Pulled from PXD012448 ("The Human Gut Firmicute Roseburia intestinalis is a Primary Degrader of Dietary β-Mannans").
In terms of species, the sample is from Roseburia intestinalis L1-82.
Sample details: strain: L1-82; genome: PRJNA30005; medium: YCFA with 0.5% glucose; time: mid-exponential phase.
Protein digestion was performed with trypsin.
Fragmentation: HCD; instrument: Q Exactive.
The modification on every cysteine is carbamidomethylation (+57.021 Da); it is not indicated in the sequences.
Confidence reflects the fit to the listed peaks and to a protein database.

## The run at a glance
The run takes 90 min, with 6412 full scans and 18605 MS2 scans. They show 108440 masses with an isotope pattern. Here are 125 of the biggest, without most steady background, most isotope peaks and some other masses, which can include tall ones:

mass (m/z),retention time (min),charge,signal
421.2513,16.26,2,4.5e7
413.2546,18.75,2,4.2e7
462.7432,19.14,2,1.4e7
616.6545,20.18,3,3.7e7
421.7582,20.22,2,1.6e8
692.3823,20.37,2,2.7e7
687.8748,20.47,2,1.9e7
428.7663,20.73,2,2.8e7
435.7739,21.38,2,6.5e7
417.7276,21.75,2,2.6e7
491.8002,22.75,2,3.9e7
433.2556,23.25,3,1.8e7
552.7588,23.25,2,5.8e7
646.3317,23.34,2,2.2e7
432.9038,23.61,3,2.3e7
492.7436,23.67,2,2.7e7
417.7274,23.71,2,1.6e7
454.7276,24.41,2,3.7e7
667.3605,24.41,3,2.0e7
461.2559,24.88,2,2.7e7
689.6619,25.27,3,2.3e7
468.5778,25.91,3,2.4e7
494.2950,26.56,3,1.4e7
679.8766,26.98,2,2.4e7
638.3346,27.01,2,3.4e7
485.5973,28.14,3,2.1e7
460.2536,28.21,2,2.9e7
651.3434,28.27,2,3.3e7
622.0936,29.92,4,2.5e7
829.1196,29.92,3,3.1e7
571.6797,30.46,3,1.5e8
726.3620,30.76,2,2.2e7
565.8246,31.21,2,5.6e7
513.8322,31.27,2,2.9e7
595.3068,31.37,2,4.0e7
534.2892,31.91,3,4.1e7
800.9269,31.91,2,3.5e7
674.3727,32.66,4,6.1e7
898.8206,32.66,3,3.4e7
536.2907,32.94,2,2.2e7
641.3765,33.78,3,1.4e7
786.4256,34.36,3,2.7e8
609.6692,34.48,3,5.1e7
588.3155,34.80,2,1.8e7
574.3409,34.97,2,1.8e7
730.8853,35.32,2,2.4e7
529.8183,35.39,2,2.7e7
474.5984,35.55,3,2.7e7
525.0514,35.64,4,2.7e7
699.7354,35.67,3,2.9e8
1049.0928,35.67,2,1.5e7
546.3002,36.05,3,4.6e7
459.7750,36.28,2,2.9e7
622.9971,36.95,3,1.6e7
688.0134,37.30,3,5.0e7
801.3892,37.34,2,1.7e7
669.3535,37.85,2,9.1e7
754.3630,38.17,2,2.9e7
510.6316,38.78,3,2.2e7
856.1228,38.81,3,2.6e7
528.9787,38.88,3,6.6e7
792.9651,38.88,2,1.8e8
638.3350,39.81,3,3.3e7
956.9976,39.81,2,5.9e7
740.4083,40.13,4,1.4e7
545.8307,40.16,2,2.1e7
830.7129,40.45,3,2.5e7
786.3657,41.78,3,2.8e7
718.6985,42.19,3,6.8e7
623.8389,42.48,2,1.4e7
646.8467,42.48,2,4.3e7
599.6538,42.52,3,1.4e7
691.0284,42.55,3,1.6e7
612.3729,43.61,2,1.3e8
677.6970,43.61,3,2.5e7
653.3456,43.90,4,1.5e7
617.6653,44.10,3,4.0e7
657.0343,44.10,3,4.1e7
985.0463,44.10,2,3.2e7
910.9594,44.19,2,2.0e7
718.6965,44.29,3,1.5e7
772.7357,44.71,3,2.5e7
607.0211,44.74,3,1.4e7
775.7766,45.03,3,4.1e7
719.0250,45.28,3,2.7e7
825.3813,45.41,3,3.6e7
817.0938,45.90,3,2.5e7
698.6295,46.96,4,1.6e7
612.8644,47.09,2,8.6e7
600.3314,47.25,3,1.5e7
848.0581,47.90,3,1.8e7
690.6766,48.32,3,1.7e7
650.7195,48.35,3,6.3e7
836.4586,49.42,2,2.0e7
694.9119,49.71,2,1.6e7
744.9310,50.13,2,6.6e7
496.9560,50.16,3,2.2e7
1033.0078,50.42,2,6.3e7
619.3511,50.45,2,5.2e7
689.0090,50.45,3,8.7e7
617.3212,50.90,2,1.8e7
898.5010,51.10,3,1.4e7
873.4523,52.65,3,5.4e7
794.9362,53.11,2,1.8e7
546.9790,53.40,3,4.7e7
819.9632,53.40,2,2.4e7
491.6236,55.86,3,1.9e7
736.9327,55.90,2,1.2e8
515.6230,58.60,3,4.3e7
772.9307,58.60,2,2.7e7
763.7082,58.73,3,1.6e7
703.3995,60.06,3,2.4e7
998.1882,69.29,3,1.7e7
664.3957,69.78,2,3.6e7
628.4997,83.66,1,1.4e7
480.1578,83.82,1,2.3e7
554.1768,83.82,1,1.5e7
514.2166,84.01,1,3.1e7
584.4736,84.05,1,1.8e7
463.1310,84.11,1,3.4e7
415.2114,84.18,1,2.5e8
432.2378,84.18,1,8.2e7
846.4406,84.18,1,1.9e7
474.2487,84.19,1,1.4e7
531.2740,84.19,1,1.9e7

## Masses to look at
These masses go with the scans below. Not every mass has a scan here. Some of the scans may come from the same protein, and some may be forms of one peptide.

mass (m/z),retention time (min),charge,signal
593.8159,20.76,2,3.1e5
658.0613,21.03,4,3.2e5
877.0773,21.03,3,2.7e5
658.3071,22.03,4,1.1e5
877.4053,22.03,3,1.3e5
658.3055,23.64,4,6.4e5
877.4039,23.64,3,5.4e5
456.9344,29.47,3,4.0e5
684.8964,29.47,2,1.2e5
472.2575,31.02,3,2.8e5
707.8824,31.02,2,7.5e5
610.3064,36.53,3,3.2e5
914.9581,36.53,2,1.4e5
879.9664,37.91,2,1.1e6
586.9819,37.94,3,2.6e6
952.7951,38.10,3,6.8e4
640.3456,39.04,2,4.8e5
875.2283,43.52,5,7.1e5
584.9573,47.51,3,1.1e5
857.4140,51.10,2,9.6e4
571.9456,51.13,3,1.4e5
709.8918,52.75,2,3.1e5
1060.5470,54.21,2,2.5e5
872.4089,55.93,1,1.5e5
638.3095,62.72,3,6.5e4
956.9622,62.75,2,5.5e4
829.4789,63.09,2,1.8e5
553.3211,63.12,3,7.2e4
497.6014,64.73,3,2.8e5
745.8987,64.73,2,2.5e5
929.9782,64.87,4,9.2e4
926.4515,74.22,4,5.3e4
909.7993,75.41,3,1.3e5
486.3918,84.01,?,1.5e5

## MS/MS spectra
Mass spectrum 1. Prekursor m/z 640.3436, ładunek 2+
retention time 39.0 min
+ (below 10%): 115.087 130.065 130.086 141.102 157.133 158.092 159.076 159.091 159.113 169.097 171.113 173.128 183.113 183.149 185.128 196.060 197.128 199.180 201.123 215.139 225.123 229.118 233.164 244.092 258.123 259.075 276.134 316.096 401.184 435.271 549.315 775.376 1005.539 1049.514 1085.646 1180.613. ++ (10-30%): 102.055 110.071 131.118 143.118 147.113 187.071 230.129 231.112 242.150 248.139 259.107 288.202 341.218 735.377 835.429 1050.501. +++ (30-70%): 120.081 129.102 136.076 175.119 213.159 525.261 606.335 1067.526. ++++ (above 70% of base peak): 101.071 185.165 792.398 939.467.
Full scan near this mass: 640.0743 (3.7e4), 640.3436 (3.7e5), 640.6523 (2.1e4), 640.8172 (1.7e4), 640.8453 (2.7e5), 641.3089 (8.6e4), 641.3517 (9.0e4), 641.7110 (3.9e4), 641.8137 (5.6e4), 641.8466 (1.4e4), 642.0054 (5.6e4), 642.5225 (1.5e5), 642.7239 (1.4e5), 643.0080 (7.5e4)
Proposed sequence: VLQFGEGNFLR (prob. 0.99)
Matched peaks:
101.07 → immonium Q
102.06 → immonium E
120.08 → immonium F
158.09 → y1-NH3
159.08 → int GE-CO
175.12 → y1
185.17 → a2
187.07 → int GE
213.16 → b2
242.15 → int LQ
244.09 → int GEG
248.14 → int QF-CO
276.13 → int QF
288.20 → y2
341.22 → b3
435.27 → y3
525.26 → y9-H2O++
549.32 → y4
606.34 → y5
735.38 → y6
775.38 → y7-NH3
792.40 → y7
939.47 → y8
1049.51 → y9-H2O
1050.50 → y9-NH3
1067.53 → y9
1180.61 → y10

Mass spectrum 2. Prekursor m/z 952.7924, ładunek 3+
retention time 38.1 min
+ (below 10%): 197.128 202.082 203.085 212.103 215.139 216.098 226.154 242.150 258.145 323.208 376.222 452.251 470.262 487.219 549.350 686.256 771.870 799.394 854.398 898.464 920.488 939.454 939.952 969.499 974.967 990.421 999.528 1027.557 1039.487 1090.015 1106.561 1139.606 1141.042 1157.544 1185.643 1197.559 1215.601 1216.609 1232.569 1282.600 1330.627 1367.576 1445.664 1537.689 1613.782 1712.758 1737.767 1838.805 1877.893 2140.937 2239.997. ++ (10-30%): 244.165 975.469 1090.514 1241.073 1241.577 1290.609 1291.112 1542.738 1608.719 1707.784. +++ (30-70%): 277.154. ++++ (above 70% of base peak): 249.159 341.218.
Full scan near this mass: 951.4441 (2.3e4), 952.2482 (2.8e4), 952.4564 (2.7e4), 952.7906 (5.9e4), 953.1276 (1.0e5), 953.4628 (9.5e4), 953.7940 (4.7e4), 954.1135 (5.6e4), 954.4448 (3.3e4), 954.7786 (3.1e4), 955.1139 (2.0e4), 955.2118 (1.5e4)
Proposed sequence: YIVSNTTEAGIVYDDTDRLEMEPPK (prob. 0.99)
Matched peaks:
202.08 → int SN
216.10 → int NT
226.15 → y2-H2O
242.15 → int AGI
244.17 → y2
249.16 → a2
277.15 → b2
323.21 → y3-H2O
341.22 → y3
376.22 → b3
452.25 → y4-H2O
470.26 → y4
854.40 → y14++
939.45 → y16++
939.95 → y16++ iso1
974.97 → y17++
975.47 → y17++ iso1
999.53 → y8
1039.49 → y18++
1090.02 → y19++
1090.51 → y19++ iso1
1197.56 → y21++
1215.60 → y10
1216.61 → y10 iso1
1232.57 → y22-NH3++
1241.07 → y22++
1241.58 → y22++ iso1
1290.61 → y23++
1291.11 → y23++ iso1
1330.63 → y11
1445.66 → y12
1608.72 → y13
1707.78 → y14
1877.89 → y16

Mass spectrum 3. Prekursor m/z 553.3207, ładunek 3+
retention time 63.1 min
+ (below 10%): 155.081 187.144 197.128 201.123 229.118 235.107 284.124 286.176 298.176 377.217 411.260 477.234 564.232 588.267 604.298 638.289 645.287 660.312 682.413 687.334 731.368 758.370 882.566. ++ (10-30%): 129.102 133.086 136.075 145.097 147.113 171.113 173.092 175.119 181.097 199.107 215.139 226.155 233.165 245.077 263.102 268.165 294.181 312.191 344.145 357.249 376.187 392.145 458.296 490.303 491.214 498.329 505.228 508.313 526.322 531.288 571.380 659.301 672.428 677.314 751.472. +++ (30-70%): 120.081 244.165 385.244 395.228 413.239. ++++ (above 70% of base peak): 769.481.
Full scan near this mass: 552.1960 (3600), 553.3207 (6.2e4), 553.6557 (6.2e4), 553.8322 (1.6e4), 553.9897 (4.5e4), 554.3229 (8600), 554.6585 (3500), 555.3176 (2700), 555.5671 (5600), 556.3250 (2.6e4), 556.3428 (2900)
Proposed sequence: ATIFDEVIPTLTLPK (prob. 0.99)
Matched peaks:
120.08 → immonium F
129.10 → y1-H2O
145.10 → a2
147.11 → y1
155.08 → b2-H2O
171.11 → int PT-CO
173.09 → b2
181.10 → int PT-H2O
187.14 → int TI-CO
197.13 → int TI-H2O
199.11 → int PT
201.12 → int EV-CO
215.14 → int TI
226.16 → y2-H2O
229.12 → int EV
235.11 → int FD-CO
244.17 → y2
245.08 → int DE
263.10 → int FD
268.17 → b3-H2O
286.18 → b3
294.18 → int IPT-H2O
312.19 → int IPT
344.15 → int DEV
357.25 → y3
376.19 → int IFD
385.24 → y7++
392.15 → int FDE
411.26 → int VIPT
413.24 → int PTLT
458.30 → y4
477.23 → int TIFD
491.21 → int FDEV
505.23 → int IFDE
526.32 → int PTLTL
571.38 → y5
659.30 → b6-H2O
672.43 → y6
677.31 → b6
751.47 → y7-H2O
758.37 → b7-H2O
769.48 → y7
882.57 → y8

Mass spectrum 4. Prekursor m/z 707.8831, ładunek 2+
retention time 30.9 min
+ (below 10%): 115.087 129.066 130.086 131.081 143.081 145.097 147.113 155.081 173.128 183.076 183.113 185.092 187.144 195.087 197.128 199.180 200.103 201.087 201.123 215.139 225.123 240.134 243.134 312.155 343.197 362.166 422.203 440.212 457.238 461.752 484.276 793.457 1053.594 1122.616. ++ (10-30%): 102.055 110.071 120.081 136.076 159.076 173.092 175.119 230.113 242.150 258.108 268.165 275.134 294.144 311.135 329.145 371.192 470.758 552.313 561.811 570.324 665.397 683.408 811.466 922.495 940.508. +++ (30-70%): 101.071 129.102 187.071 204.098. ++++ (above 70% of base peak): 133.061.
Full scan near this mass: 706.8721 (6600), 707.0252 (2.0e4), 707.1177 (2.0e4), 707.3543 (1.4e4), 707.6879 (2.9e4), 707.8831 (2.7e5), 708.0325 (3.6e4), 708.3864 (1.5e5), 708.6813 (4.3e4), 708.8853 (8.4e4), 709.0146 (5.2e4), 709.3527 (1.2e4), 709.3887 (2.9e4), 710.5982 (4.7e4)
Proposed sequence: EAQKLIQELSAAN (prob. 0.99)
Matched peaks:
101.07 → immonium Q
102.06 → a1
115.09 → int AA-CO
131.08 → int SA-CO
133.06 → y1
143.08 → int AA
159.08 → int SA
173.09 → a2
173.13 → int LS-CO
183.08 → b2-H2O
183.11 → int LS-H2O
187.07 → y2-NH3
200.10 → int AQ
201.09 → b2
201.12 → int LS
204.10 → y2
215.14 → int EL-CO
225.12 → int EL-H2O
230.11 → int SAA
242.15 → int IQ
243.13 → int EL
258.11 → y3-NH3
275.13 → y3
311.14 → b3-H2O
329.15 → b3
343.20 → int LSAA
362.17 → y4
371.19 → int IQE
440.21 → b4-NH3
457.24 → b4
461.75 → b8-H2O++
470.76 → b8++
484.28 → int LIQE
552.31 → b5-H2O
561.81 → b10-H2O++
570.32 → b5
665.40 → b6-H2O
683.41 → b6
793.46 → b7-H2O
811.47 → b7
922.50 → b8-H2O
940.51 → b8
1053.59 → b9
1122.62 → b10-H2O

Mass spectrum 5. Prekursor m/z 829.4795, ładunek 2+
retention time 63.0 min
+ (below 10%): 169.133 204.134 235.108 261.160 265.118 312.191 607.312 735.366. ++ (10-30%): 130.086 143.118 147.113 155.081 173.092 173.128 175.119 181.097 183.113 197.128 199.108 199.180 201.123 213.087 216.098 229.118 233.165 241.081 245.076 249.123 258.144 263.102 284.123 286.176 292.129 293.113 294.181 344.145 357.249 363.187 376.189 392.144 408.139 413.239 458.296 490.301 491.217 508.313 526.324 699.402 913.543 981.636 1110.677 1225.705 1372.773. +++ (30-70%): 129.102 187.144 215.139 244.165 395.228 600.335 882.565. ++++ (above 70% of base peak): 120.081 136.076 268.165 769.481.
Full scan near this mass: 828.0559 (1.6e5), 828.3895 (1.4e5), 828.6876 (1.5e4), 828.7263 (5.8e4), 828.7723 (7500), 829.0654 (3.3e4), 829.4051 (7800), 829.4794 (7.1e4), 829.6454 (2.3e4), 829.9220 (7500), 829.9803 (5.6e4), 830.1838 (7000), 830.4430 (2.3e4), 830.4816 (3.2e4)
Same neutral mass as scan 3, in a different charge state and at about the same time. The peaks in common include scan 3's b2, b3, y1, y2, y3, y4, y7 and y8.
Proposed sequence: ATIFDEVIPTLTLPK (prob. 0.99)
Matched peaks:
120.08 → immonium F
129.10 → y1-H2O
130.09 → y1-NH3
147.11 → y1
155.08 → b2-H2O
173.09 → b2
244.17 → y2
268.17 → b3-H2O
286.18 → b3
294.18 → int IPT-H2O
312.19 → int IPT
344.15 → int DEV
357.25 → y3
376.19 → int IFD
392.14 → int FDE
413.24 → int PTLT
458.30 → y4
491.22 → int FDEV
526.32 → int PTLTL
769.48 → y7
882.57 → y8
981.64 → y9
1110.68 → y10
1225.71 → y11
1372.77 → y12

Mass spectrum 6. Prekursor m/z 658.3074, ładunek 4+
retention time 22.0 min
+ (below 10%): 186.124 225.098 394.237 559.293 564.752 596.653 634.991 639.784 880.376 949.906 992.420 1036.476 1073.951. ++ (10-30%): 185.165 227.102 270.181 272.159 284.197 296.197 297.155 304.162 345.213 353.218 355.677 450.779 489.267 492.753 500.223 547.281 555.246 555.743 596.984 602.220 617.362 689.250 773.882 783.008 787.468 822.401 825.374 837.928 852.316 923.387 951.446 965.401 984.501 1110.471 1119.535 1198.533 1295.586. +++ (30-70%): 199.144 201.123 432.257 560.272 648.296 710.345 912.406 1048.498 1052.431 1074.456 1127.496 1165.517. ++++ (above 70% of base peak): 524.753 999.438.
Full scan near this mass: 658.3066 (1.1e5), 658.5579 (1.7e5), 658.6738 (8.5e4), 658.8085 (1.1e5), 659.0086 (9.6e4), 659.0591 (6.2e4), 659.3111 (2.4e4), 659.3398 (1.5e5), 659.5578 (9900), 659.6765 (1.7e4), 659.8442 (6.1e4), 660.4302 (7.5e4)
Proposed sequence: AVISIYSHN(+0.98)GYEPAQSSDYDKER (prob. 0.95)
Matched peaks:
201.12 → int IS
225.10 → int SH
227.10 → int EP
284.20 → b3
297.16 → int PAQ
304.16 → y2
353.22 → b4-H2O
355.68 → y5++
432.26 → y3
500.22 → y8++
547.28 → y4
555.25 → y9-H2O++
555.74 → y9-NH3++
639.78 → y11-NH3++
648.30 → y11++
710.35 → y5
783.01 → y20+++
825.37 → y6
880.38 → y15++
912.41 → y7
992.42 → y17++
999.44 → y8
1073.95 → y18++
1110.47 → y9-NH3
1127.50 → y9
1198.53 → y10
1295.59 → y11

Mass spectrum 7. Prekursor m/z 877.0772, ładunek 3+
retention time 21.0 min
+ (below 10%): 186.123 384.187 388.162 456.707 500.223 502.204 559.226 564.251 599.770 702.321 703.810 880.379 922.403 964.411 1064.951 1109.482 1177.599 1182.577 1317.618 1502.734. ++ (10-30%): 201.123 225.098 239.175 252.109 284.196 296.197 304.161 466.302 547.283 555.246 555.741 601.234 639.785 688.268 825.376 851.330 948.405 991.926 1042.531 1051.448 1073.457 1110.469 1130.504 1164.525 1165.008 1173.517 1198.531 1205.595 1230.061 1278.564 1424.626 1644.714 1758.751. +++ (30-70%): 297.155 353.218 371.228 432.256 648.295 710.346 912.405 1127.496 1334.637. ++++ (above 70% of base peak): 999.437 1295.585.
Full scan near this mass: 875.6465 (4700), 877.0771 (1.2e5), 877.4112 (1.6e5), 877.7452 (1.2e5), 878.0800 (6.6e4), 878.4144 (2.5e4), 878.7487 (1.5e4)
Against scan 6, this peptide measures about 0.99 Da lighter. The peaks in common include scan 6's y6, y7, y8, y8++, y9, y10, y11 and y11++. Moved by the same mass, divided by the ion's charge: that scan's y17++ to 991.93, y18++ to 1073.46.
Proposed sequence: AVISIYSHNGYEPAQSSDYDKER (prob. 0.99)
Matched peaks:
201.12 → int IS
225.10 → int SH
252.11 → int HN
284.20 → b3
297.16 → int PAQ
304.16 → y2
353.22 → b4-H2O
371.23 → b4
384.19 → int PAQS
388.16 → int YSH
432.26 → y3
456.71 → y7++
466.30 → b5-H2O
500.22 → y8++
502.20 → int YSHN
547.28 → y4
555.25 → y9-H2O++
555.74 → y9-NH3++
564.25 → y9++
599.77 → y10++
639.79 → y11-NH3++
648.30 → y11++
703.81 → y12-H2O++
710.35 → y5
825.38 → y6
912.41 → y7
948.41 → y16++
991.93 → y17++
999.44 → y8
1042.53 → b10
1064.95 → y18-NH3++
1073.46 → y18++
1109.48 → y9-H2O
1110.47 → y9-NH3
1127.50 → y9
1165.01 → y20-NH3++
1173.52 → y20++
1177.60 → a11
1198.53 → y10
1205.60 → b11
1230.06 → y21++
1278.56 → y11-NH3
1295.59 → y11
1317.62 → b12-NH3
1334.64 → b12
1424.63 → y12
1502.73 → b14
1644.71 → y14
1758.75 → y15

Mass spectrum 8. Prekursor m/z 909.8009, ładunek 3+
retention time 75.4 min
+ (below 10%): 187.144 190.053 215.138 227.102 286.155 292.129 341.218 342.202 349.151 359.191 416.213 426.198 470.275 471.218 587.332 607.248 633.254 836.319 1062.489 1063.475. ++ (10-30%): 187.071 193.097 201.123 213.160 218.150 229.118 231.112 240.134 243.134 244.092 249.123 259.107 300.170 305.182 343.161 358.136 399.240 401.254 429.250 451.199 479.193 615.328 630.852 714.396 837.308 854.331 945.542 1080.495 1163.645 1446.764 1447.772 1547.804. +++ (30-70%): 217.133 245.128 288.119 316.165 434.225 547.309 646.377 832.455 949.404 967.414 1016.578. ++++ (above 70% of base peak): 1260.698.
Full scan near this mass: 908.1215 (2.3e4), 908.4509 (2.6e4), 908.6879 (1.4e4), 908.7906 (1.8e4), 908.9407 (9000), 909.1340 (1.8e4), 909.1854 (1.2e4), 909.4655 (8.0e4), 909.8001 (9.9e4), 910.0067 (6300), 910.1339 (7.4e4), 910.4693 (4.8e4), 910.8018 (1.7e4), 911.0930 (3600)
Proposed sequence: EFGYQDNLIVTGEPFALWVIESAK at M+1 (prob. 0.99)
Matched peaks:
187.07 → int GE
201.12 → y2-NH3
213.16 → int IV
215.14 → int IE-CO
217.13 → int PF-CO
218.15 → y2
227.10 → int EP
243.13 → int IE
244.09 → int QD
245.13 → int PF
249.12 → a2
259.11 → b2-H2O
286.16 → int WV
288.12 → int TGE
292.13 → int YQ
300.17 → int LW
305.18 → y3
316.17 → int PFA
341.22 → int NLI
342.20 → int VIE
343.16 → int DNL
349.15 → int GYQ
358.14 → int QDN
399.24 → int LWV
416.21 → y4-H2O
429.25 → int PFAL
434.23 → y4
470.28 → int ALWV
471.22 → int QDNL
479.19 → b4-H2O
547.31 → y5
607.25 → b5-H2O
615.33 → int PFALW
630.85 → y11++
646.38 → y6
714.40 → int PFALWV
832.46 → y7
836.32 → b7-H2O
837.31 → b7-NH3
854.33 → b7
945.54 → y8
949.40 → b8-H2O
967.41 → b8
1016.58 → y9
1062.49 → b9-H2O
1063.48 → b9-NH3
1080.50 → b9
1163.65 → y10
1260.70 → y11
1446.76 → y13
1447.77 → y13 iso1
1547.80 → y14

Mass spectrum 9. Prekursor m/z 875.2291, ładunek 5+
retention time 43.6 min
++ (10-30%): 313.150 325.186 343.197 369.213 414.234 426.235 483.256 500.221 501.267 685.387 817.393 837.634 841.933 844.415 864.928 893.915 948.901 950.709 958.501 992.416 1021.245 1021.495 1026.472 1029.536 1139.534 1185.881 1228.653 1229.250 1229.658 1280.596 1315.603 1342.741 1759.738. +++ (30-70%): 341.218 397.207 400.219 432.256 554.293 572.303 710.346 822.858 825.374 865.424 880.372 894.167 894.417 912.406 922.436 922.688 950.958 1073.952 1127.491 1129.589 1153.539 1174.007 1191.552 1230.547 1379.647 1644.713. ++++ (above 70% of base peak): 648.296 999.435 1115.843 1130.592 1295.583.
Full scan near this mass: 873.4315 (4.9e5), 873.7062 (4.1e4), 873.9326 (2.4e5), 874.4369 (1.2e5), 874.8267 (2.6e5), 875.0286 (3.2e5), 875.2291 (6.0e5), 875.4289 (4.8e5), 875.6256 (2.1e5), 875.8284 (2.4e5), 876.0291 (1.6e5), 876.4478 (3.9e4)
Proposed sequence: SAIQTALINIGNTEEGKAVISIYSHN(+0.98)GYEPAQSSDYDKER at M+2 (prob. 0.90)
Matched peaks:
325.19 → int IQT-H2O
341.22 → int LIN
343.20 → int IQT
400.22 → b4
414.23 → int AIQT
432.26 → y3
483.26 → b5-H2O
500.22 → y8++
501.27 → b5
554.29 → b6-H2O
572.30 → b6
648.30 → y11++
685.39 → b7
710.35 → y5
822.86 → y14++
825.37 → y6
880.37 → y15++
912.41 → y7
948.90 → y16++
992.42 → y17++
999.44 → y8
1073.95 → y18++
1115.84 → y30+++
1127.49 → y9
1153.54 → y31+++
1174.01 → y20++
1191.55 → y32+++
1228.65 → b24-H2O++
1229.25 → y33+++
1230.55 → y21++
1295.58 → y11
1315.60 → y23++
1379.65 → y24++
1644.71 → y14
1759.74 → y15

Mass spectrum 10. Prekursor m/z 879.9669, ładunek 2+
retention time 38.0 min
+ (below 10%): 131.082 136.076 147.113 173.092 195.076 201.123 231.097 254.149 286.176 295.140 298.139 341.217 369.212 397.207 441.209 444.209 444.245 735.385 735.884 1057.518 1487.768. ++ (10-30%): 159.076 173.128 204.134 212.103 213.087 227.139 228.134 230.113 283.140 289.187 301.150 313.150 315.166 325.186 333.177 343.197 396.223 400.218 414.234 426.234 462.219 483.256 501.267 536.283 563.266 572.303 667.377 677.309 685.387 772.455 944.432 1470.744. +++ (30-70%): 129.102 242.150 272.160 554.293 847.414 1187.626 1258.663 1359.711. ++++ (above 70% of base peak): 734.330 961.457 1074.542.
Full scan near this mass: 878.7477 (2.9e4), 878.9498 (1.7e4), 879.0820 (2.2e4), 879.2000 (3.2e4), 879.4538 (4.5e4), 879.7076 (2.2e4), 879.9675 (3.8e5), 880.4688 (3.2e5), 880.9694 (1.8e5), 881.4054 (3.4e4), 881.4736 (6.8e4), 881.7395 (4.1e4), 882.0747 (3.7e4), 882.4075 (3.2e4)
Proposed sequence: SAIQTALINIGNTEEGK (prob. 0.99)
Matched peaks:
129.10 → y1-H2O
131.08 → a2
147.11 → y1
159.08 → b2
173.09 → int TA
204.13 → y2
212.10 → int QT-H2O
213.09 → int TE-H2O
228.13 → int IN
230.11 → int QT
231.10 → int TE
242.15 → int IQ
254.15 → b3-H2O
272.16 → b3
283.14 → int QTA-H2O
286.18 → int TAL
301.15 → int QTA
315.17 → y3-H2O
325.19 → int IQT-H2O
333.18 → y3
341.22 → int LIN
343.20 → int IQT
400.22 → b4
414.23 → int AIQT
444.21 → y4-H2O
462.22 → y4
483.26 → b5-H2O
501.27 → b5
554.29 → b6-H2O
563.27 → y5
572.30 → b6
667.38 → b7-H2O
677.31 → y6
685.39 → b7
734.33 → y7
735.39 → y14-H2O++
735.88 → y14-H2O++ iso1
847.41 → y8
944.43 → y9-NH3
961.46 → y9
1057.52 → y10-NH3
1074.54 → y10
1187.63 → y11
1258.66 → y12
1359.71 → y13
1470.74 → y14-NH3
1487.77 → y14

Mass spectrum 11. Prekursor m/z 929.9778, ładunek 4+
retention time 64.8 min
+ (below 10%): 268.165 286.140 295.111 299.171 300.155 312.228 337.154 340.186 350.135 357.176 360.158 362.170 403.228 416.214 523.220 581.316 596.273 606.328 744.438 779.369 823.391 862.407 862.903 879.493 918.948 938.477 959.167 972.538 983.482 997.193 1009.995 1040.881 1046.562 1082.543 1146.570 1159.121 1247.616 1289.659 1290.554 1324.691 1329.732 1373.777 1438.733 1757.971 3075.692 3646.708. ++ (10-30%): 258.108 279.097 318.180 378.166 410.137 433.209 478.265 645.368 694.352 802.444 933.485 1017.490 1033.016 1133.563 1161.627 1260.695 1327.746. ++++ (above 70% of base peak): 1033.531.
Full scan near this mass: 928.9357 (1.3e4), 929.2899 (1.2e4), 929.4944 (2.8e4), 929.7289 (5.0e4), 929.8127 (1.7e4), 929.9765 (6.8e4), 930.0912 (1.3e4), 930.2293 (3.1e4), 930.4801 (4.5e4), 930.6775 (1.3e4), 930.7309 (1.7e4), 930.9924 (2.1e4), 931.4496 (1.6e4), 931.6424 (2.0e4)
Proposed sequence: AFVDYMIDIANEQGKFN(+0.98)GDIVLVKPIEFGSLDR at M+2 (prob. 0.65) / AFVDYMIDIAN(+0.98)EQGKFNGDIVLVKPIEFGSLDR at M+2 (prob. 0.15) / AFVDYMIDIANEQGKFNGDIVLVKPIEFGSLDR at M+3 (prob. 0.05)
A deamidated peptide is hard to tell from a heavier isotope of the unmodified one.
Matched peaks (best match):
286.14 → int GDI
299.17 → int IAN
300.16 → int DIA
312.23 → int VLV
318.18 → b3
340.19 → int PIE
360.16 → int MID
362.17 → int FVD
378.17 → int VDY
403.23 → y3
410.14 → int DYM
433.21 → b4
523.22 → int DYMI
581.32 → y10++
596.27 → b5
694.35 → y6
823.39 → y7
879.49 → y16++
959.17 → y26+++
1033.53 → y9
1161.63 → y10
1260.70 → y11
1373.78 → y12
1757.97 → y16

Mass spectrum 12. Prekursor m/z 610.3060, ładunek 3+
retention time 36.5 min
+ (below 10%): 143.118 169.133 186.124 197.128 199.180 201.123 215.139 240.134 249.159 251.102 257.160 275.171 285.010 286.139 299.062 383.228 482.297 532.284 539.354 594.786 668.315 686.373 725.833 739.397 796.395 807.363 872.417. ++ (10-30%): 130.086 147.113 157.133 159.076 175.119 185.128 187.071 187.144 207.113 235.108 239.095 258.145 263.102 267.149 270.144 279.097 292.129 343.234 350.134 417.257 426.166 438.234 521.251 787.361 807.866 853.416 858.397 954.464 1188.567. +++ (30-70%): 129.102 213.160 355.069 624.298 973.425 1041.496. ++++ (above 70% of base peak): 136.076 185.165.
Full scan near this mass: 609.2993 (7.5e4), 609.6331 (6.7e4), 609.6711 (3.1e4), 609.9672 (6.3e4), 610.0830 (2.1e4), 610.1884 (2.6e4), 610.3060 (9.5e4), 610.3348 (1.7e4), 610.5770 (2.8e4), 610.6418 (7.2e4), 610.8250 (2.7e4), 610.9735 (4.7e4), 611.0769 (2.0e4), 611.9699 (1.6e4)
Proposed sequence: IVTSVADAVDAYGEYQK (prob. 0.99)
Matched peaks:
129.10 → y1-H2O
130.09 → y1-NH3
136.08 → immonium Y
147.11 → y1
159.08 → int AD-CO
185.17 → a2
187.07 → int AD
201.12 → int VT
207.11 → int AY-CO
213.16 → b2
235.11 → int AY
257.16 → y2-H2O
258.15 → y2-NH3
275.17 → y2
286.14 → int VAD
292.13 → int YQ
350.13 → int DAY
383.23 → b4-H2O
438.23 → y3
482.30 → b5-H2O
624.30 → y5
686.37 → b7
739.40 → b8-H2O
787.36 → y6
858.40 → y7
973.43 → y8

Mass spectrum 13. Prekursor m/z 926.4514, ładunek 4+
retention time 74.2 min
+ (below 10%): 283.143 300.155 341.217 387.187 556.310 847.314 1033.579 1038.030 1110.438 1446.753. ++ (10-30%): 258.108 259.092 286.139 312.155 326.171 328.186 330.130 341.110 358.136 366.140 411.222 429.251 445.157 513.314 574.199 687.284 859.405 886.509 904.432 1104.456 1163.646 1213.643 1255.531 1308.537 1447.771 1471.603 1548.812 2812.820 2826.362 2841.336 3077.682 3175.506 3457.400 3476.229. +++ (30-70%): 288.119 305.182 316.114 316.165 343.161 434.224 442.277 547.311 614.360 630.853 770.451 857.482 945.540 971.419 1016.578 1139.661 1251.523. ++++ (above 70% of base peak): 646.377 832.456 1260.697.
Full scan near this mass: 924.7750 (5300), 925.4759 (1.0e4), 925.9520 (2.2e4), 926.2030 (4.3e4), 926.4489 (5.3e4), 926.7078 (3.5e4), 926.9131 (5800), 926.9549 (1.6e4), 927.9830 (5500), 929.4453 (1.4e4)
Proposed sequence: DEAEELCKEFGYQDNLIVTGEPFALWVIESAK at M+2 (prob. 0.95)
Matched peaks:
259.09 → int EE
288.12 → a3
305.18 → y3
316.11 → b3
316.17 → int PFA
330.13 → int EAE
341.22 → int NLI
343.16 → int DNL
358.14 → int QDN
387.19 → int VTGE
429.25 → int PFAL
434.22 → y4
445.16 → b4
547.31 → y5
574.20 → b5
630.85 → y11++
646.38 → y6
687.28 → b6
832.46 → y7
847.31 → b7
945.54 → y8
971.42 → b16++
1016.58 → y9
1104.46 → b9
1163.65 → y10
1251.52 → b10
1260.70 → y11
1308.54 → b11
1446.75 → y13
1471.60 → b12

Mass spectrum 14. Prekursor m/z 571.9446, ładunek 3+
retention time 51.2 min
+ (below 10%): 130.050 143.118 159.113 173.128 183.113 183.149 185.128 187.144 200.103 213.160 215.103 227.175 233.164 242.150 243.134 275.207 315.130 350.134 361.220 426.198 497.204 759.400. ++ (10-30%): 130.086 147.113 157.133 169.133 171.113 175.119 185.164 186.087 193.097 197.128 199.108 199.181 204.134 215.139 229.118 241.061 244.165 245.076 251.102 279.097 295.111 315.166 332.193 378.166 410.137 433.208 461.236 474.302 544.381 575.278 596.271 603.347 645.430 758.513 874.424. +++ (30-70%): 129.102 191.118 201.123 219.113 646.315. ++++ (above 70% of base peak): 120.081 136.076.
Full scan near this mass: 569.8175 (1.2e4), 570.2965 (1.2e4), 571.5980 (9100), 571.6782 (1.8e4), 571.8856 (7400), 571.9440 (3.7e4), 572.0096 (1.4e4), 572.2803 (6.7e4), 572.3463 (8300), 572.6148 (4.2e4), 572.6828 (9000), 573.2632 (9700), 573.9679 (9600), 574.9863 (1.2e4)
Proposed sequence: AFVDYMIDIANEQGK (prob. 0.99)
Matched peaks:
120.08 → immonium F
129.10 → y1-H2O
130.09 → y1-NH3
136.08 → immonium Y
147.11 → y1
157.13 → int IA-CO
185.13 → int IA
186.09 → int AN
191.12 → a2
201.12 → int ID-CO
204.13 → y2
215.10 → int VD
219.11 → b2
229.12 → int ID
251.10 → int DY-CO
279.10 → int DY
295.11 → int YM
315.13 → int ANE
315.17 → y3-NH3
332.19 → y3
378.17 → int VDY
410.14 → int DYM
433.21 → b4
461.24 → y4
575.28 → y5
596.27 → b5
646.32 → y6
759.40 → y7
874.42 → y8

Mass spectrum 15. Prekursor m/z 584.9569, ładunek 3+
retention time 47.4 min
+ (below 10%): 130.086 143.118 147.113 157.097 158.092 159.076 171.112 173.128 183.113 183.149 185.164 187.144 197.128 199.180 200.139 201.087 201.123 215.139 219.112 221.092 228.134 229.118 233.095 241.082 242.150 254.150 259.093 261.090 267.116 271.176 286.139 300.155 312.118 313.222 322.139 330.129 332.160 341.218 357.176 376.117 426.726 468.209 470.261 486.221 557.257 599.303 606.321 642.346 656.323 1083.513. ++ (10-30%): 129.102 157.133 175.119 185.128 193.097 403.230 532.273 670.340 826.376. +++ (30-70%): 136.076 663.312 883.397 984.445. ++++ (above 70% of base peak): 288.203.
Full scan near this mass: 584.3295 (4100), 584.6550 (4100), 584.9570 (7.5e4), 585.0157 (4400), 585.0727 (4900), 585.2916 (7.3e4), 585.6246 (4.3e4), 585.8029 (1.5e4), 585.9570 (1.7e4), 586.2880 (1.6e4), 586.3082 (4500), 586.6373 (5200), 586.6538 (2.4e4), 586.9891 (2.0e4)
Proposed sequence: LAGVEEAVTGYMEDIR (prob. 0.99)
Matched peaks:
129.10 → int GV-CO
136.08 → immonium Y
143.12 → int AV-CO
157.10 → int GV
157.13 → a2
158.09 → y1-NH3
159.08 → int TG
171.11 → int AV
173.13 → int VT-CO
175.12 → y1
183.11 → int VT-H2O
185.13 → b2
193.10 → int GY-CO
201.09 → int EA
201.12 → int VT
221.09 → int GY
228.13 → int AGV
229.12 → int VE
233.10 → int ME-CO
241.08 → int EE-H2O
242.15 → b3
259.09 → int EE
261.09 → int ME
271.18 → y2-NH3
286.14 → int GVE
288.20 → y2
300.16 → int EAV
312.12 → int EEA-H2O
313.22 → a4
322.14 → int TGY
330.13 → int EEA
332.16 → y5++
341.22 → b4
357.18 → int AGVE
376.12 → int MED
403.23 → y3
470.26 → b5
532.27 → y4
599.30 → b6
642.35 → a7
663.31 → y5
670.34 → b7
826.38 → y6
883.40 → y7
984.45 → y8
1083.51 → y9

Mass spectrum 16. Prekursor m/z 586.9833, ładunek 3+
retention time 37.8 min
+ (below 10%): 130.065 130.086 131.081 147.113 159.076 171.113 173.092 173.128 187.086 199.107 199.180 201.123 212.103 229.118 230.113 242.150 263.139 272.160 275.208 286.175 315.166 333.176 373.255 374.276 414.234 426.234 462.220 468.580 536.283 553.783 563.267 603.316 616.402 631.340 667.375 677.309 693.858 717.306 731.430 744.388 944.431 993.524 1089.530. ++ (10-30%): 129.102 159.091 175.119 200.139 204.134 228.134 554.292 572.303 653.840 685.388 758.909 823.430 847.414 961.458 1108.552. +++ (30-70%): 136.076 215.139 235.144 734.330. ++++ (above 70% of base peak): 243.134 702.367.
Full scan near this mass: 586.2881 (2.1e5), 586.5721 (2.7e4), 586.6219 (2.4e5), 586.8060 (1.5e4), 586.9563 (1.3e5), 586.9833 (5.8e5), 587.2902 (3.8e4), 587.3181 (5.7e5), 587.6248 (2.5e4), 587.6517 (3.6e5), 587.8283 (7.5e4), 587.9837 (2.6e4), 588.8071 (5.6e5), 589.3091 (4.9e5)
Same neutral mass as scan 10, in a different charge state and at about the same time. The peaks in common include that scan's y2, y3, y4, y5, y6, y7, y8 and y9.
Proposed sequence: SAIQTALINIGNTEEGK (prob. 0.99)
Matched peaks:
129.10 → y1-H2O
130.09 → y1-NH3
131.08 → a2
147.11 → y1
159.08 → b2
204.13 → y2
272.16 → b3
286.18 → int TAL
315.17 → y3-H2O
333.18 → y3
414.23 → int AIQT
462.22 → y4
554.29 → b6-H2O
563.27 → y5
572.30 → b6
667.38 → b7-H2O
677.31 → y6
685.39 → b7
717.31 → y7-NH3
734.33 → y7
744.39 → y14++
847.41 → y8
944.43 → y9-NH3
961.46 → y9
Probably co-isolated: YVEAWDDFDLEVKK (3+, m/z 586.29): b2 263.14, y2 275.21, y3 374.28, y5 616.40, y6 731.43, y8 993.52, y9 1108.55

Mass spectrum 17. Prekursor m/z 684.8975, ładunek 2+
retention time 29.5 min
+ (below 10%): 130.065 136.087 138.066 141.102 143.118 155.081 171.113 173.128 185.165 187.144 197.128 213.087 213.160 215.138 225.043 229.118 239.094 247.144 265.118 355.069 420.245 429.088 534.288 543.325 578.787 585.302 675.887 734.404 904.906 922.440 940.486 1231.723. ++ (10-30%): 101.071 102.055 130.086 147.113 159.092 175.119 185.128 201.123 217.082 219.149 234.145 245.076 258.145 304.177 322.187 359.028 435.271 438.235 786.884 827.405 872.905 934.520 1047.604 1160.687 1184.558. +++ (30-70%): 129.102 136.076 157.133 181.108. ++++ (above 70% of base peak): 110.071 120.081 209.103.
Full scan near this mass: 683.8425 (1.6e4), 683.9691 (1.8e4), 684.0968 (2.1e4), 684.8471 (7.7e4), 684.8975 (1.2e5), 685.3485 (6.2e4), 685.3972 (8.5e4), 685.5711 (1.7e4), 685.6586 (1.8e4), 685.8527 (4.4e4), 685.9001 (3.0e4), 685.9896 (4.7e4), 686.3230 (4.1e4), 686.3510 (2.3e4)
Proposed sequence: HALLSISLNSVSK (prob. 0.99)
Matched peaks:
110.07 → immonium H
129.10 → y1-H2O
130.09 → y1-NH3
147.11 → y1
181.11 → a2
209.10 → b2
234.15 → y2
304.18 → b3-H2O
322.19 → b3
420.25 → y4
435.27 → b4
534.29 → y5
675.89 → p-H2O++
734.40 → y7
934.52 → y9
1047.60 → y10
1160.69 → y11
1231.72 → y12

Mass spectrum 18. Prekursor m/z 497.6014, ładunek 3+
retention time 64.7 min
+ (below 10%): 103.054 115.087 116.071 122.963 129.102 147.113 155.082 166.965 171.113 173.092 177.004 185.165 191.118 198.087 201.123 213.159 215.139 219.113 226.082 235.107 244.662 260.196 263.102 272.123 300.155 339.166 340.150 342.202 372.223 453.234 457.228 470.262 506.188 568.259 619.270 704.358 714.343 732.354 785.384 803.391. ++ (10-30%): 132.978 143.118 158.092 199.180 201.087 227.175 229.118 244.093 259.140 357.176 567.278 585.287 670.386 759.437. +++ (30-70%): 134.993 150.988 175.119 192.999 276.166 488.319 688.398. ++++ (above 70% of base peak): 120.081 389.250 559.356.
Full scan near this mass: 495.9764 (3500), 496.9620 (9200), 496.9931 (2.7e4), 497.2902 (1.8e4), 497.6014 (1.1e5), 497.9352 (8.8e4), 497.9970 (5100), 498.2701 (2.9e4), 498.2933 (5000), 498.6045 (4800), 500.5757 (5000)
Proposed sequence: QDLIDFAEAVITR (prob. 0.99)
Matched peaks:
120.08 → immonium F
143.12 → int AV-CO
158.09 → y1-NH3
171.11 → int AV
173.09 → int AE-CO
175.12 → y1
185.17 → int VI-CO
191.12 → int FA-CO
199.18 → int LI-CO
201.09 → int AE
201.12 → int DL-CO
213.16 → int VI
215.14 → int IT
219.11 → int FA
226.08 → b2-H2O
227.18 → int LI
229.12 → int DL
235.11 → int DF-CO
244.09 → b2
244.66 → y4++
259.14 → y2-NH3
263.10 → int DF
272.12 → int AEA
276.17 → y2
300.16 → int EAV
339.17 → b3-H2O
340.15 → b3-NH3
342.20 → int DLI
357.18 → b3
372.22 → y3-NH3
389.25 → y3
453.23 → b4-NH3
457.23 → int DLID
470.26 → b4
488.32 → y4
559.36 → y5
567.28 → b5-H2O
568.26 → b5-NH3
585.29 → b5
670.39 → y6-H2O
688.40 → y6
704.36 → a6
714.34 → b6-H2O
732.35 → b6
759.44 → y7
785.38 → b7-H2O
803.39 → b7

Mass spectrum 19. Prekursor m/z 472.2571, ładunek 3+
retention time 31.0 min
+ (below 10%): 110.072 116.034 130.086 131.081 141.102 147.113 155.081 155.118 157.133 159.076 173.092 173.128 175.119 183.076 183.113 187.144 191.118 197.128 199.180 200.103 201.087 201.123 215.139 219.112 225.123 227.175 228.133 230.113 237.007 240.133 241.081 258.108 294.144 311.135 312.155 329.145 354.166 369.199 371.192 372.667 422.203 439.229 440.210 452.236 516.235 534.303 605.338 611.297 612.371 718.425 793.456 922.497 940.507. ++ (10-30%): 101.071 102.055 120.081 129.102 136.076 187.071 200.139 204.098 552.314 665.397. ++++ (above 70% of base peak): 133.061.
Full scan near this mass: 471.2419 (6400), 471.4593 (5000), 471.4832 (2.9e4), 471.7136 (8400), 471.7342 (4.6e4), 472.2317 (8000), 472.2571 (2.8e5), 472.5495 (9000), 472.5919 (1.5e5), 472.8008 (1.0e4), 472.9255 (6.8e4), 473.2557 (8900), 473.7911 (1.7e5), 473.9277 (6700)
Same neutral mass as scan 4, in a different charge state and at about the same time. Shared peaks include that scan's b2, b3, b8, y1 and y2.
Proposed sequence: EAQKLIQELSAAN (prob. 0.90)
Matched peaks:
101.07 → immonium Q
102.06 → a1
116.03 → y1-NH3
131.08 → int SA-CO
133.06 → y1
159.08 → int SA
173.09 → a2
173.13 → int LS-CO
183.08 → b2-H2O
183.11 → int LS-H2O
187.07 → y2-NH3
199.18 → int LI-CO
200.10 → int AQ
201.09 → b2
201.12 → int LS
204.10 → y2
227.18 → int LI
230.11 → int SAA
258.11 → y3-NH3
311.14 → b3-H2O
329.15 → b3
371.19 → int IQE
439.23 → b4-H2O
440.21 → b4-NH3
552.31 → b5-H2O
665.40 → b6-H2O
793.46 → b7-H2O
922.50 → b8-H2O
940.51 → b8

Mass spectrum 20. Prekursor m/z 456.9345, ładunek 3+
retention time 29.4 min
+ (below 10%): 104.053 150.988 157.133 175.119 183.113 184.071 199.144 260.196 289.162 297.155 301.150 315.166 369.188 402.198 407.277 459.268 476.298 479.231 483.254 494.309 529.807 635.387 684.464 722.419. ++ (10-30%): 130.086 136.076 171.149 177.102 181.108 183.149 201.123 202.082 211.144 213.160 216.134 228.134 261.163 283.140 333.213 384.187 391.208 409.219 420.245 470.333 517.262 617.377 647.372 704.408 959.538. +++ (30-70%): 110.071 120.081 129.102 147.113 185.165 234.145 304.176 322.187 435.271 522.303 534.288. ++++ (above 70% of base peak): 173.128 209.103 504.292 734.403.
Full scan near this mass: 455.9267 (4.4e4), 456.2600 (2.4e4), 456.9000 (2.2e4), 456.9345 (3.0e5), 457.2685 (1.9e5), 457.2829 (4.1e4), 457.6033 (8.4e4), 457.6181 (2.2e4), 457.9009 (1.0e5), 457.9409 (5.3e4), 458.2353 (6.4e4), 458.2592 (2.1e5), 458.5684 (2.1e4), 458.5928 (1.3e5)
The same neutral mass as scan 17, in a different charge state and at about the same time. The peaks in common include scan 17's b2, b3, b4, y1, y2, y4, y5 and y7.
Proposed sequence: HALLSISLNSVSK (prob. 0.99)
Matched peaks:
110.07 → immonium H
129.10 → y1-H2O
130.09 → y1-NH3
147.11 → y1
173.13 → int LS-CO
181.11 → a2
183.11 → int LS-H2O
184.07 → int NS-H2O
201.12 → int LS
202.08 → int NS
209.10 → b2
216.13 → y2-H2O
228.13 → int LN
234.15 → y2
283.14 → int NSV-H2O
297.16 → int SLN-H2O
301.15 → int NSV
304.18 → b3-H2O
315.17 → int SLN
322.19 → b3
333.21 → y3
402.20 → int SLNS
407.28 → a4
420.25 → y4
435.27 → b4
494.31 → a5
504.29 → b5-H2O
517.26 → y5-NH3
522.30 → b5
534.29 → y5
617.38 → b6-H2O
635.39 → b6
647.37 → y6
704.41 → b7-H2O
722.42 → b7
734.40 → y7

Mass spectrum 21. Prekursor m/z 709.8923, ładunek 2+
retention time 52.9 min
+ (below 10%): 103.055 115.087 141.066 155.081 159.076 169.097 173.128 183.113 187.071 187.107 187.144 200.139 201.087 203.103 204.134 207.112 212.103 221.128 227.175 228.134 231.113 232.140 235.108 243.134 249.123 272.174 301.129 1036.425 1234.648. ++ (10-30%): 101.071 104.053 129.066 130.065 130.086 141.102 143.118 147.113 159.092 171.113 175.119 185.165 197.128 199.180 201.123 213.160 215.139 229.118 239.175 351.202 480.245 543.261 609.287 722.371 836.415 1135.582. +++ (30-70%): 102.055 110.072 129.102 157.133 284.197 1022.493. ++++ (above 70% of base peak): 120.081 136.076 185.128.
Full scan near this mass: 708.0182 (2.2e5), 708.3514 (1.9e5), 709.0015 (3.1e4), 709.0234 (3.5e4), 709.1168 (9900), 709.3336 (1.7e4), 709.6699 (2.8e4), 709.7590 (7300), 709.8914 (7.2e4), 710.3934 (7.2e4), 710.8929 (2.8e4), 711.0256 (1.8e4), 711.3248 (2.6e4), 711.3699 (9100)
Proposed sequence: LAVLWNLEEGFK (prob. 0.99)
Matched peaks:
102.06 → immonium E
120.08 → immonium F
129.10 → y1-H2O
130.09 → y1-NH3
143.12 → int AV-CO
147.11 → y1
157.13 → a2
159.08 → int EG-CO
159.09 → immonium W
171.11 → int AV
185.13 → b2
185.17 → int VL-CO
187.07 → int EG
200.14 → int NL-CO
213.16 → int VL
215.14 → int LE-CO
228.13 → int NL
243.13 → int LE
284.20 → b3
301.13 → int WN
351.20 → y3
480.25 → y4
609.29 → y5
722.37 → y6
836.42 → y7
1022.49 → y8
1135.58 → y9
1234.65 → y10

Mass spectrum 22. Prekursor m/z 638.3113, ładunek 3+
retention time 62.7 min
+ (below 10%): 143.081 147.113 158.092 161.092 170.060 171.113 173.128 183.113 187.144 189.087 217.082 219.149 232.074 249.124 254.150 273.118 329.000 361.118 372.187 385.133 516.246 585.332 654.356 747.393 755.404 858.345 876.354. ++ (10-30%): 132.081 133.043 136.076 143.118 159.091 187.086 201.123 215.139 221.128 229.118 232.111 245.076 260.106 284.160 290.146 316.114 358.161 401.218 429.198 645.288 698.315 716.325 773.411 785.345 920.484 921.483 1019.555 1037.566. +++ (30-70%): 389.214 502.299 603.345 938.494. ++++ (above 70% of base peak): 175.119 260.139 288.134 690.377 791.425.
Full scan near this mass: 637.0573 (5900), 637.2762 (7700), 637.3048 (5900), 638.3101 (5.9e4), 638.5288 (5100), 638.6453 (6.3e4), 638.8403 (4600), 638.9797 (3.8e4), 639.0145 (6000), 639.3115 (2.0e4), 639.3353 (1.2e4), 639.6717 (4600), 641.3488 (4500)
Proposed sequence: TWLDEACVFTSTLVDR (prob. 0.99)
Matched peaks:
133.04 → immonium C(cam)
158.09 → y1-NH3
159.09 → immonium W
161.09 → int TS-CO
175.12 → y1
187.14 → int TL-CO
189.09 → int TS
201.12 → int LD-CO
215.14 → int TL
217.08 → int DE-CO
221.13 → int FT-CO
229.12 → int LD
232.07 → int AC
232.11 → int CV-CO
245.08 → int DE
249.12 → int FT
260.11 → int CV
260.14 → a2
273.12 → y2-NH3
288.13 → b2
290.15 → y2
316.11 → int DEA
358.16 → int LDE
361.12 → int EAC
372.19 → y3-NH3
389.21 → y3
401.22 → b3
429.20 → int LDEA
502.30 → y4
516.25 → b4
585.33 → y5-H2O
603.35 → y5
645.29 → b5
690.38 → y6
698.32 → b6-H2O
716.33 → b6
773.41 → y7-H2O
791.43 → y7
858.35 → b7-H2O
876.35 → b7
920.48 → y8-H2O
921.48 → y8-H2O iso1
938.49 → y8
1019.56 → y9-H2O
1037.57 → y9

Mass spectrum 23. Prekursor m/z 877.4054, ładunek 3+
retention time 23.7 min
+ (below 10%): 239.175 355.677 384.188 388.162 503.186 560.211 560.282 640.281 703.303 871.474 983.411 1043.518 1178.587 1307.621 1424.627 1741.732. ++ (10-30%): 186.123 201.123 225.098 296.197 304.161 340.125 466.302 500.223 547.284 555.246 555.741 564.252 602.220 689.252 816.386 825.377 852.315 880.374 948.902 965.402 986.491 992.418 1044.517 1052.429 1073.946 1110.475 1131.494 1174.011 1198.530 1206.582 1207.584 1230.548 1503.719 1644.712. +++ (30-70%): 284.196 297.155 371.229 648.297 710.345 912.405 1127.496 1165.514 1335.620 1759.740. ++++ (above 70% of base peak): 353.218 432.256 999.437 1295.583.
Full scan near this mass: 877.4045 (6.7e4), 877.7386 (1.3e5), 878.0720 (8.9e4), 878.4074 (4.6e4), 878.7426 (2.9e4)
Same neutral mass as scan 6, at another charge, but 2 min later. The peaks in common include scan 6's y8++, y9, y10, y11, y11++, y15++, y17++ and y18++.
Proposed sequence: AVISIYSHN(+0.98)GYEPAQSSDYDKER (prob. 0.99)
Matched peaks:
201.12 → int IS
225.10 → int SH
284.20 → b3
297.16 → int PAQ
304.16 → y2
340.13 → int SHN(+0.98)
353.22 → b4-H2O
355.68 → y5++
371.23 → b4
384.19 → int PAQS
388.16 → int YSH
432.26 → y3
466.30 → b5-H2O
500.22 → y8++
503.19 → int YSHN(+0.98)
547.28 → y4
555.25 → y9-H2O++
555.74 → y9-NH3++
564.25 → y9++
648.30 → y11++
710.35 → y5
816.39 → b15++
825.38 → y6
871.47 → b8
880.37 → y15++
912.41 → y7
948.90 → y16++
983.41 → y17-H2O++
986.49 → b9
992.42 → y17++
999.44 → y8
1043.52 → b10
1044.52 → b10 iso1
1073.95 → y18++
1110.48 → y9-NH3
1127.50 → y9
1174.01 → y20++
1178.59 → a11
1198.53 → y10
1206.58 → b11
1207.58 → b11 iso1
1230.55 → y21++
1295.58 → y11
1307.62 → a12
1335.62 → b12
1424.63 → y12
1503.72 → b14
1644.71 → y14
1741.73 → y15-H2O
1759.74 → y15

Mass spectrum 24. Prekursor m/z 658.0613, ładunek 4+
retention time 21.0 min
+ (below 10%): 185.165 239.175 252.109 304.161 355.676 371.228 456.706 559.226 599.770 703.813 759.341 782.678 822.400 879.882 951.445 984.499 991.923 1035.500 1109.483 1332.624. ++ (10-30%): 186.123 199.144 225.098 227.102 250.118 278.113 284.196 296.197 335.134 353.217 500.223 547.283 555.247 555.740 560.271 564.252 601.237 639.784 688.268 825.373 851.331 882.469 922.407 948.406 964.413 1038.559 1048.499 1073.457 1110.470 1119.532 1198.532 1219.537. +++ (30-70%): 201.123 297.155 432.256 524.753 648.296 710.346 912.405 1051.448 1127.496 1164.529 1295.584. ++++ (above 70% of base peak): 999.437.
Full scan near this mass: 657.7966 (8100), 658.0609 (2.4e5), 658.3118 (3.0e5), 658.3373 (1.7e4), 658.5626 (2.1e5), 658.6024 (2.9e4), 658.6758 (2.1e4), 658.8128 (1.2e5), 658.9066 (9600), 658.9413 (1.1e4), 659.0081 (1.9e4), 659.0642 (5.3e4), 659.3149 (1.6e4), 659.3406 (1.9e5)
Same neutral mass as scan 7, at another charge and at about the same time. The peaks in common include scan 7's y9++, y10, y10++, y11, y11++, y16++, y17++ and y18++.
Proposed sequence: AVISIYSHNGYEPAQSSDYDKER (prob. 0.99)
Matched peaks:
201.12 → int IS
225.10 → int SH
227.10 → int EP
252.11 → int HN
284.20 → b3
297.16 → int PAQ
304.16 → y2
335.13 → int NGY
353.22 → b4-H2O
355.68 → y5++
371.23 → b4
432.26 → y3
456.71 → y7++
500.22 → y8++
547.28 → y4
555.25 → y9-H2O++
555.74 → y9-NH3++
564.25 → y9++
599.77 → y10++
639.78 → y11-NH3++
648.30 → y11++
703.81 → y12-H2O++
710.35 → y5
782.68 → y20+++
825.37 → y6
879.88 → y15++
912.41 → y7
948.41 → y16++
991.92 → y17++
999.44 → y8
1073.46 → y18++
1109.48 → y9-H2O
1110.47 → y9-NH3
1127.50 → y9
1198.53 → y10
1219.54 → b22-NH3++
1295.58 → y11

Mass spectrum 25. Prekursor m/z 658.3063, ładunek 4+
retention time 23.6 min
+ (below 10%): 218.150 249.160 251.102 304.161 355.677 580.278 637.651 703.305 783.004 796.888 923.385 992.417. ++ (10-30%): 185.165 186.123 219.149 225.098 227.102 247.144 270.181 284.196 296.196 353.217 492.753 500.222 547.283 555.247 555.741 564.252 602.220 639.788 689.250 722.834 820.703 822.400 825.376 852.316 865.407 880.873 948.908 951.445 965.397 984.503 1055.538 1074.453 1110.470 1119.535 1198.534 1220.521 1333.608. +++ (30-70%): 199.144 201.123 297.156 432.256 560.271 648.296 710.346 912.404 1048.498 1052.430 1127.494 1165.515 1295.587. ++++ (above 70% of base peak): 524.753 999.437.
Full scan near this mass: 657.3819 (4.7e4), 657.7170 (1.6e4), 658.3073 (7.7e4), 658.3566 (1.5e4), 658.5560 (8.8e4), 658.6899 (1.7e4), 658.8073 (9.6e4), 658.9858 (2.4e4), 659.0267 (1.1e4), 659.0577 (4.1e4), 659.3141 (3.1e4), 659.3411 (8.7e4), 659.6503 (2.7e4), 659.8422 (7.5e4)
Same neutral mass as scan 23, in a different charge state and at about the same time. The peaks in common include that scan's y8++, y9, y9++, y10, y11, y11++, y16++ and y17++.
Proposed sequence: AVISIYSHN(+0.98)GYEPAQSSDYDKER (prob. 0.90)
Matched peaks:
201.12 → int IS
225.10 → int SH
227.10 → int EP
251.10 → int YS
284.20 → b3
297.16 → int PAQ
304.16 → y2
353.22 → b4-H2O
355.68 → y5++
432.26 → y3
500.22 → y8++
547.28 → y4
555.25 → y9-H2O++
555.74 → y9-NH3++
564.25 → y9++
639.79 → y11-NH3++
648.30 → y11++
710.35 → y5
783.00 → y20+++
820.70 → y21+++
825.38 → y6
912.40 → y7
948.91 → y16++
992.42 → y17++
999.44 → y8
1110.47 → y9-NH3
1127.49 → y9
1198.53 → y10
1295.59 → y11

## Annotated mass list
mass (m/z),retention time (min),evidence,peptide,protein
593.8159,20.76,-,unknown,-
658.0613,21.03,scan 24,AVISIYSHNGYEPAQSSDYDKER,phnD
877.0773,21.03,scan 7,AVISIYSHNGYEPAQSSDYDKER,phnD
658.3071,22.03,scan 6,AVISIYSHN(+0.98)GYEPAQSSDYDKER,phnD
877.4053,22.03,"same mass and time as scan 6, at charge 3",AVISIYSHN(+0.98)GYEPAQSSDYDKER,phnD
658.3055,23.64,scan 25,AVISIYSHN(+0.98)GYEPAQSSDYDKER,phnD
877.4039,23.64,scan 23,AVISIYSHN(+0.98)GYEPAQSSDYDKER,phnD
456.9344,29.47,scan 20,HALLSISLNSVSK,Mannitol dehydrogenase domain protein (C7G7K8)
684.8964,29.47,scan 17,HALLSISLNSVSK,Mannitol dehydrogenase domain protein (C7G7K8)
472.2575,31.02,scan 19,EAQKLIQELSAAN,phnD
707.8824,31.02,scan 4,EAQKLIQELSAAN,phnD
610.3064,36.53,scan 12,IVTSVADAVDAYGEYQK,Mannitol dehydrogenase domain protein (C7G7K8)
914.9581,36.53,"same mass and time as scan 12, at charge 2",IVTSVADAVDAYGEYQK,Mannitol dehydrogenase domain protein (C7G7K8)
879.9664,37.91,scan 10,SAIQTALINIGNTEEGK,phnD
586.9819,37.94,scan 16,SAIQTALINIGNTEEGK,phnD
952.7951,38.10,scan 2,YIVSNTTEAGIVYDDTDRLEMEPPK,Mannitol dehydrogenase domain protein (C7G7K8)
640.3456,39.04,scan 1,VLQFGEGNFLR,Mannitol dehydrogenase domain protein (C7G7K8)
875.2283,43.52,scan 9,SAIQTALINIGNTEEGKAVISIYSHN(+0.98)GYEPAQSSDYDKER at M+2,phnD
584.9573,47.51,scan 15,LAGVEEAVTGYMEDIR,Mannitol dehydrogenase domain protein (C7G7K8)
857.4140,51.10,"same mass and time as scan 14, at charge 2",AFVDYMIDIANEQGK,Mannitol dehydrogenase domain protein (C7G7K8)
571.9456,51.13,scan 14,AFVDYMIDIANEQGK,Mannitol dehydrogenase domain protein (C7G7K8)
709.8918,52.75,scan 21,LAVLWNLEEGFK,Mannitol dehydrogenase domain protein (C7G7K8)
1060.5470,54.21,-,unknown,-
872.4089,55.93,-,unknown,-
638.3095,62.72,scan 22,TWLDEACVFTSTLVDR,Mannitol dehydrogenase domain protein (C7G7K8)
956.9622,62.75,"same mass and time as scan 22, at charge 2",TWLDEACVFTSTLVDR,Mannitol dehydrogenase domain protein (C7G7K8)
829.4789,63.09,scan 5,ATIFDEVIPTLTLPK,Mannitol dehydrogenase domain protein (C7G7K8)
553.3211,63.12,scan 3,ATIFDEVIPTLTLPK,Mannitol dehydrogenase domain protein (C7G7K8)
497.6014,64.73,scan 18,QDLIDFAEAVITR,Mannitol dehydrogenase domain protein (C7G7K8)
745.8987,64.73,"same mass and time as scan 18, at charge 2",QDLIDFAEAVITR,Mannitol dehydrogenase domain protein (C7G7K8)
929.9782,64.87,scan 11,AFVDYMIDIANEQGKFN(+0.98)GDIVLVKPIEFGSLDR at M+2 (uncertain),Mannitol dehydrogenase domain protein (C7G7K8)
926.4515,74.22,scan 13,DEAEELCKEFGYQDNLIVTGEPFALWVIESAK at M+2,Mannitol dehydrogenase domain protein (C7G7K8)
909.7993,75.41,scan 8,EFGYQDNLIVTGEPFALWVIESAK at M+1,Mannitol dehydrogenase domain protein (C7G7K8)
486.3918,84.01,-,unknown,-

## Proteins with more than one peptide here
- Scans 1, 2, 3, 5, 8, 11, 12, 13, 14, 15, 17, 18, 20, 21 and 22: 13 peptides of Mannitol dehydrogenase domain protein (ROSINTL182_05882, C7G7K8). These scans cover residues 54-97, 123-139, 151-175, 222-249, 257-288, 354-381, 389-401 and 495-510 of its 524 residues.
- Scans 4, 6, 7, 9, 10, 16, 19, 23, 24 and 25: 4 peptides of Phosphate/phosphite/phosphonate ABC transporter, periplasmic binding protein (phnD, C7G5W6). These scans cover residues 331-383 of its 383 residues.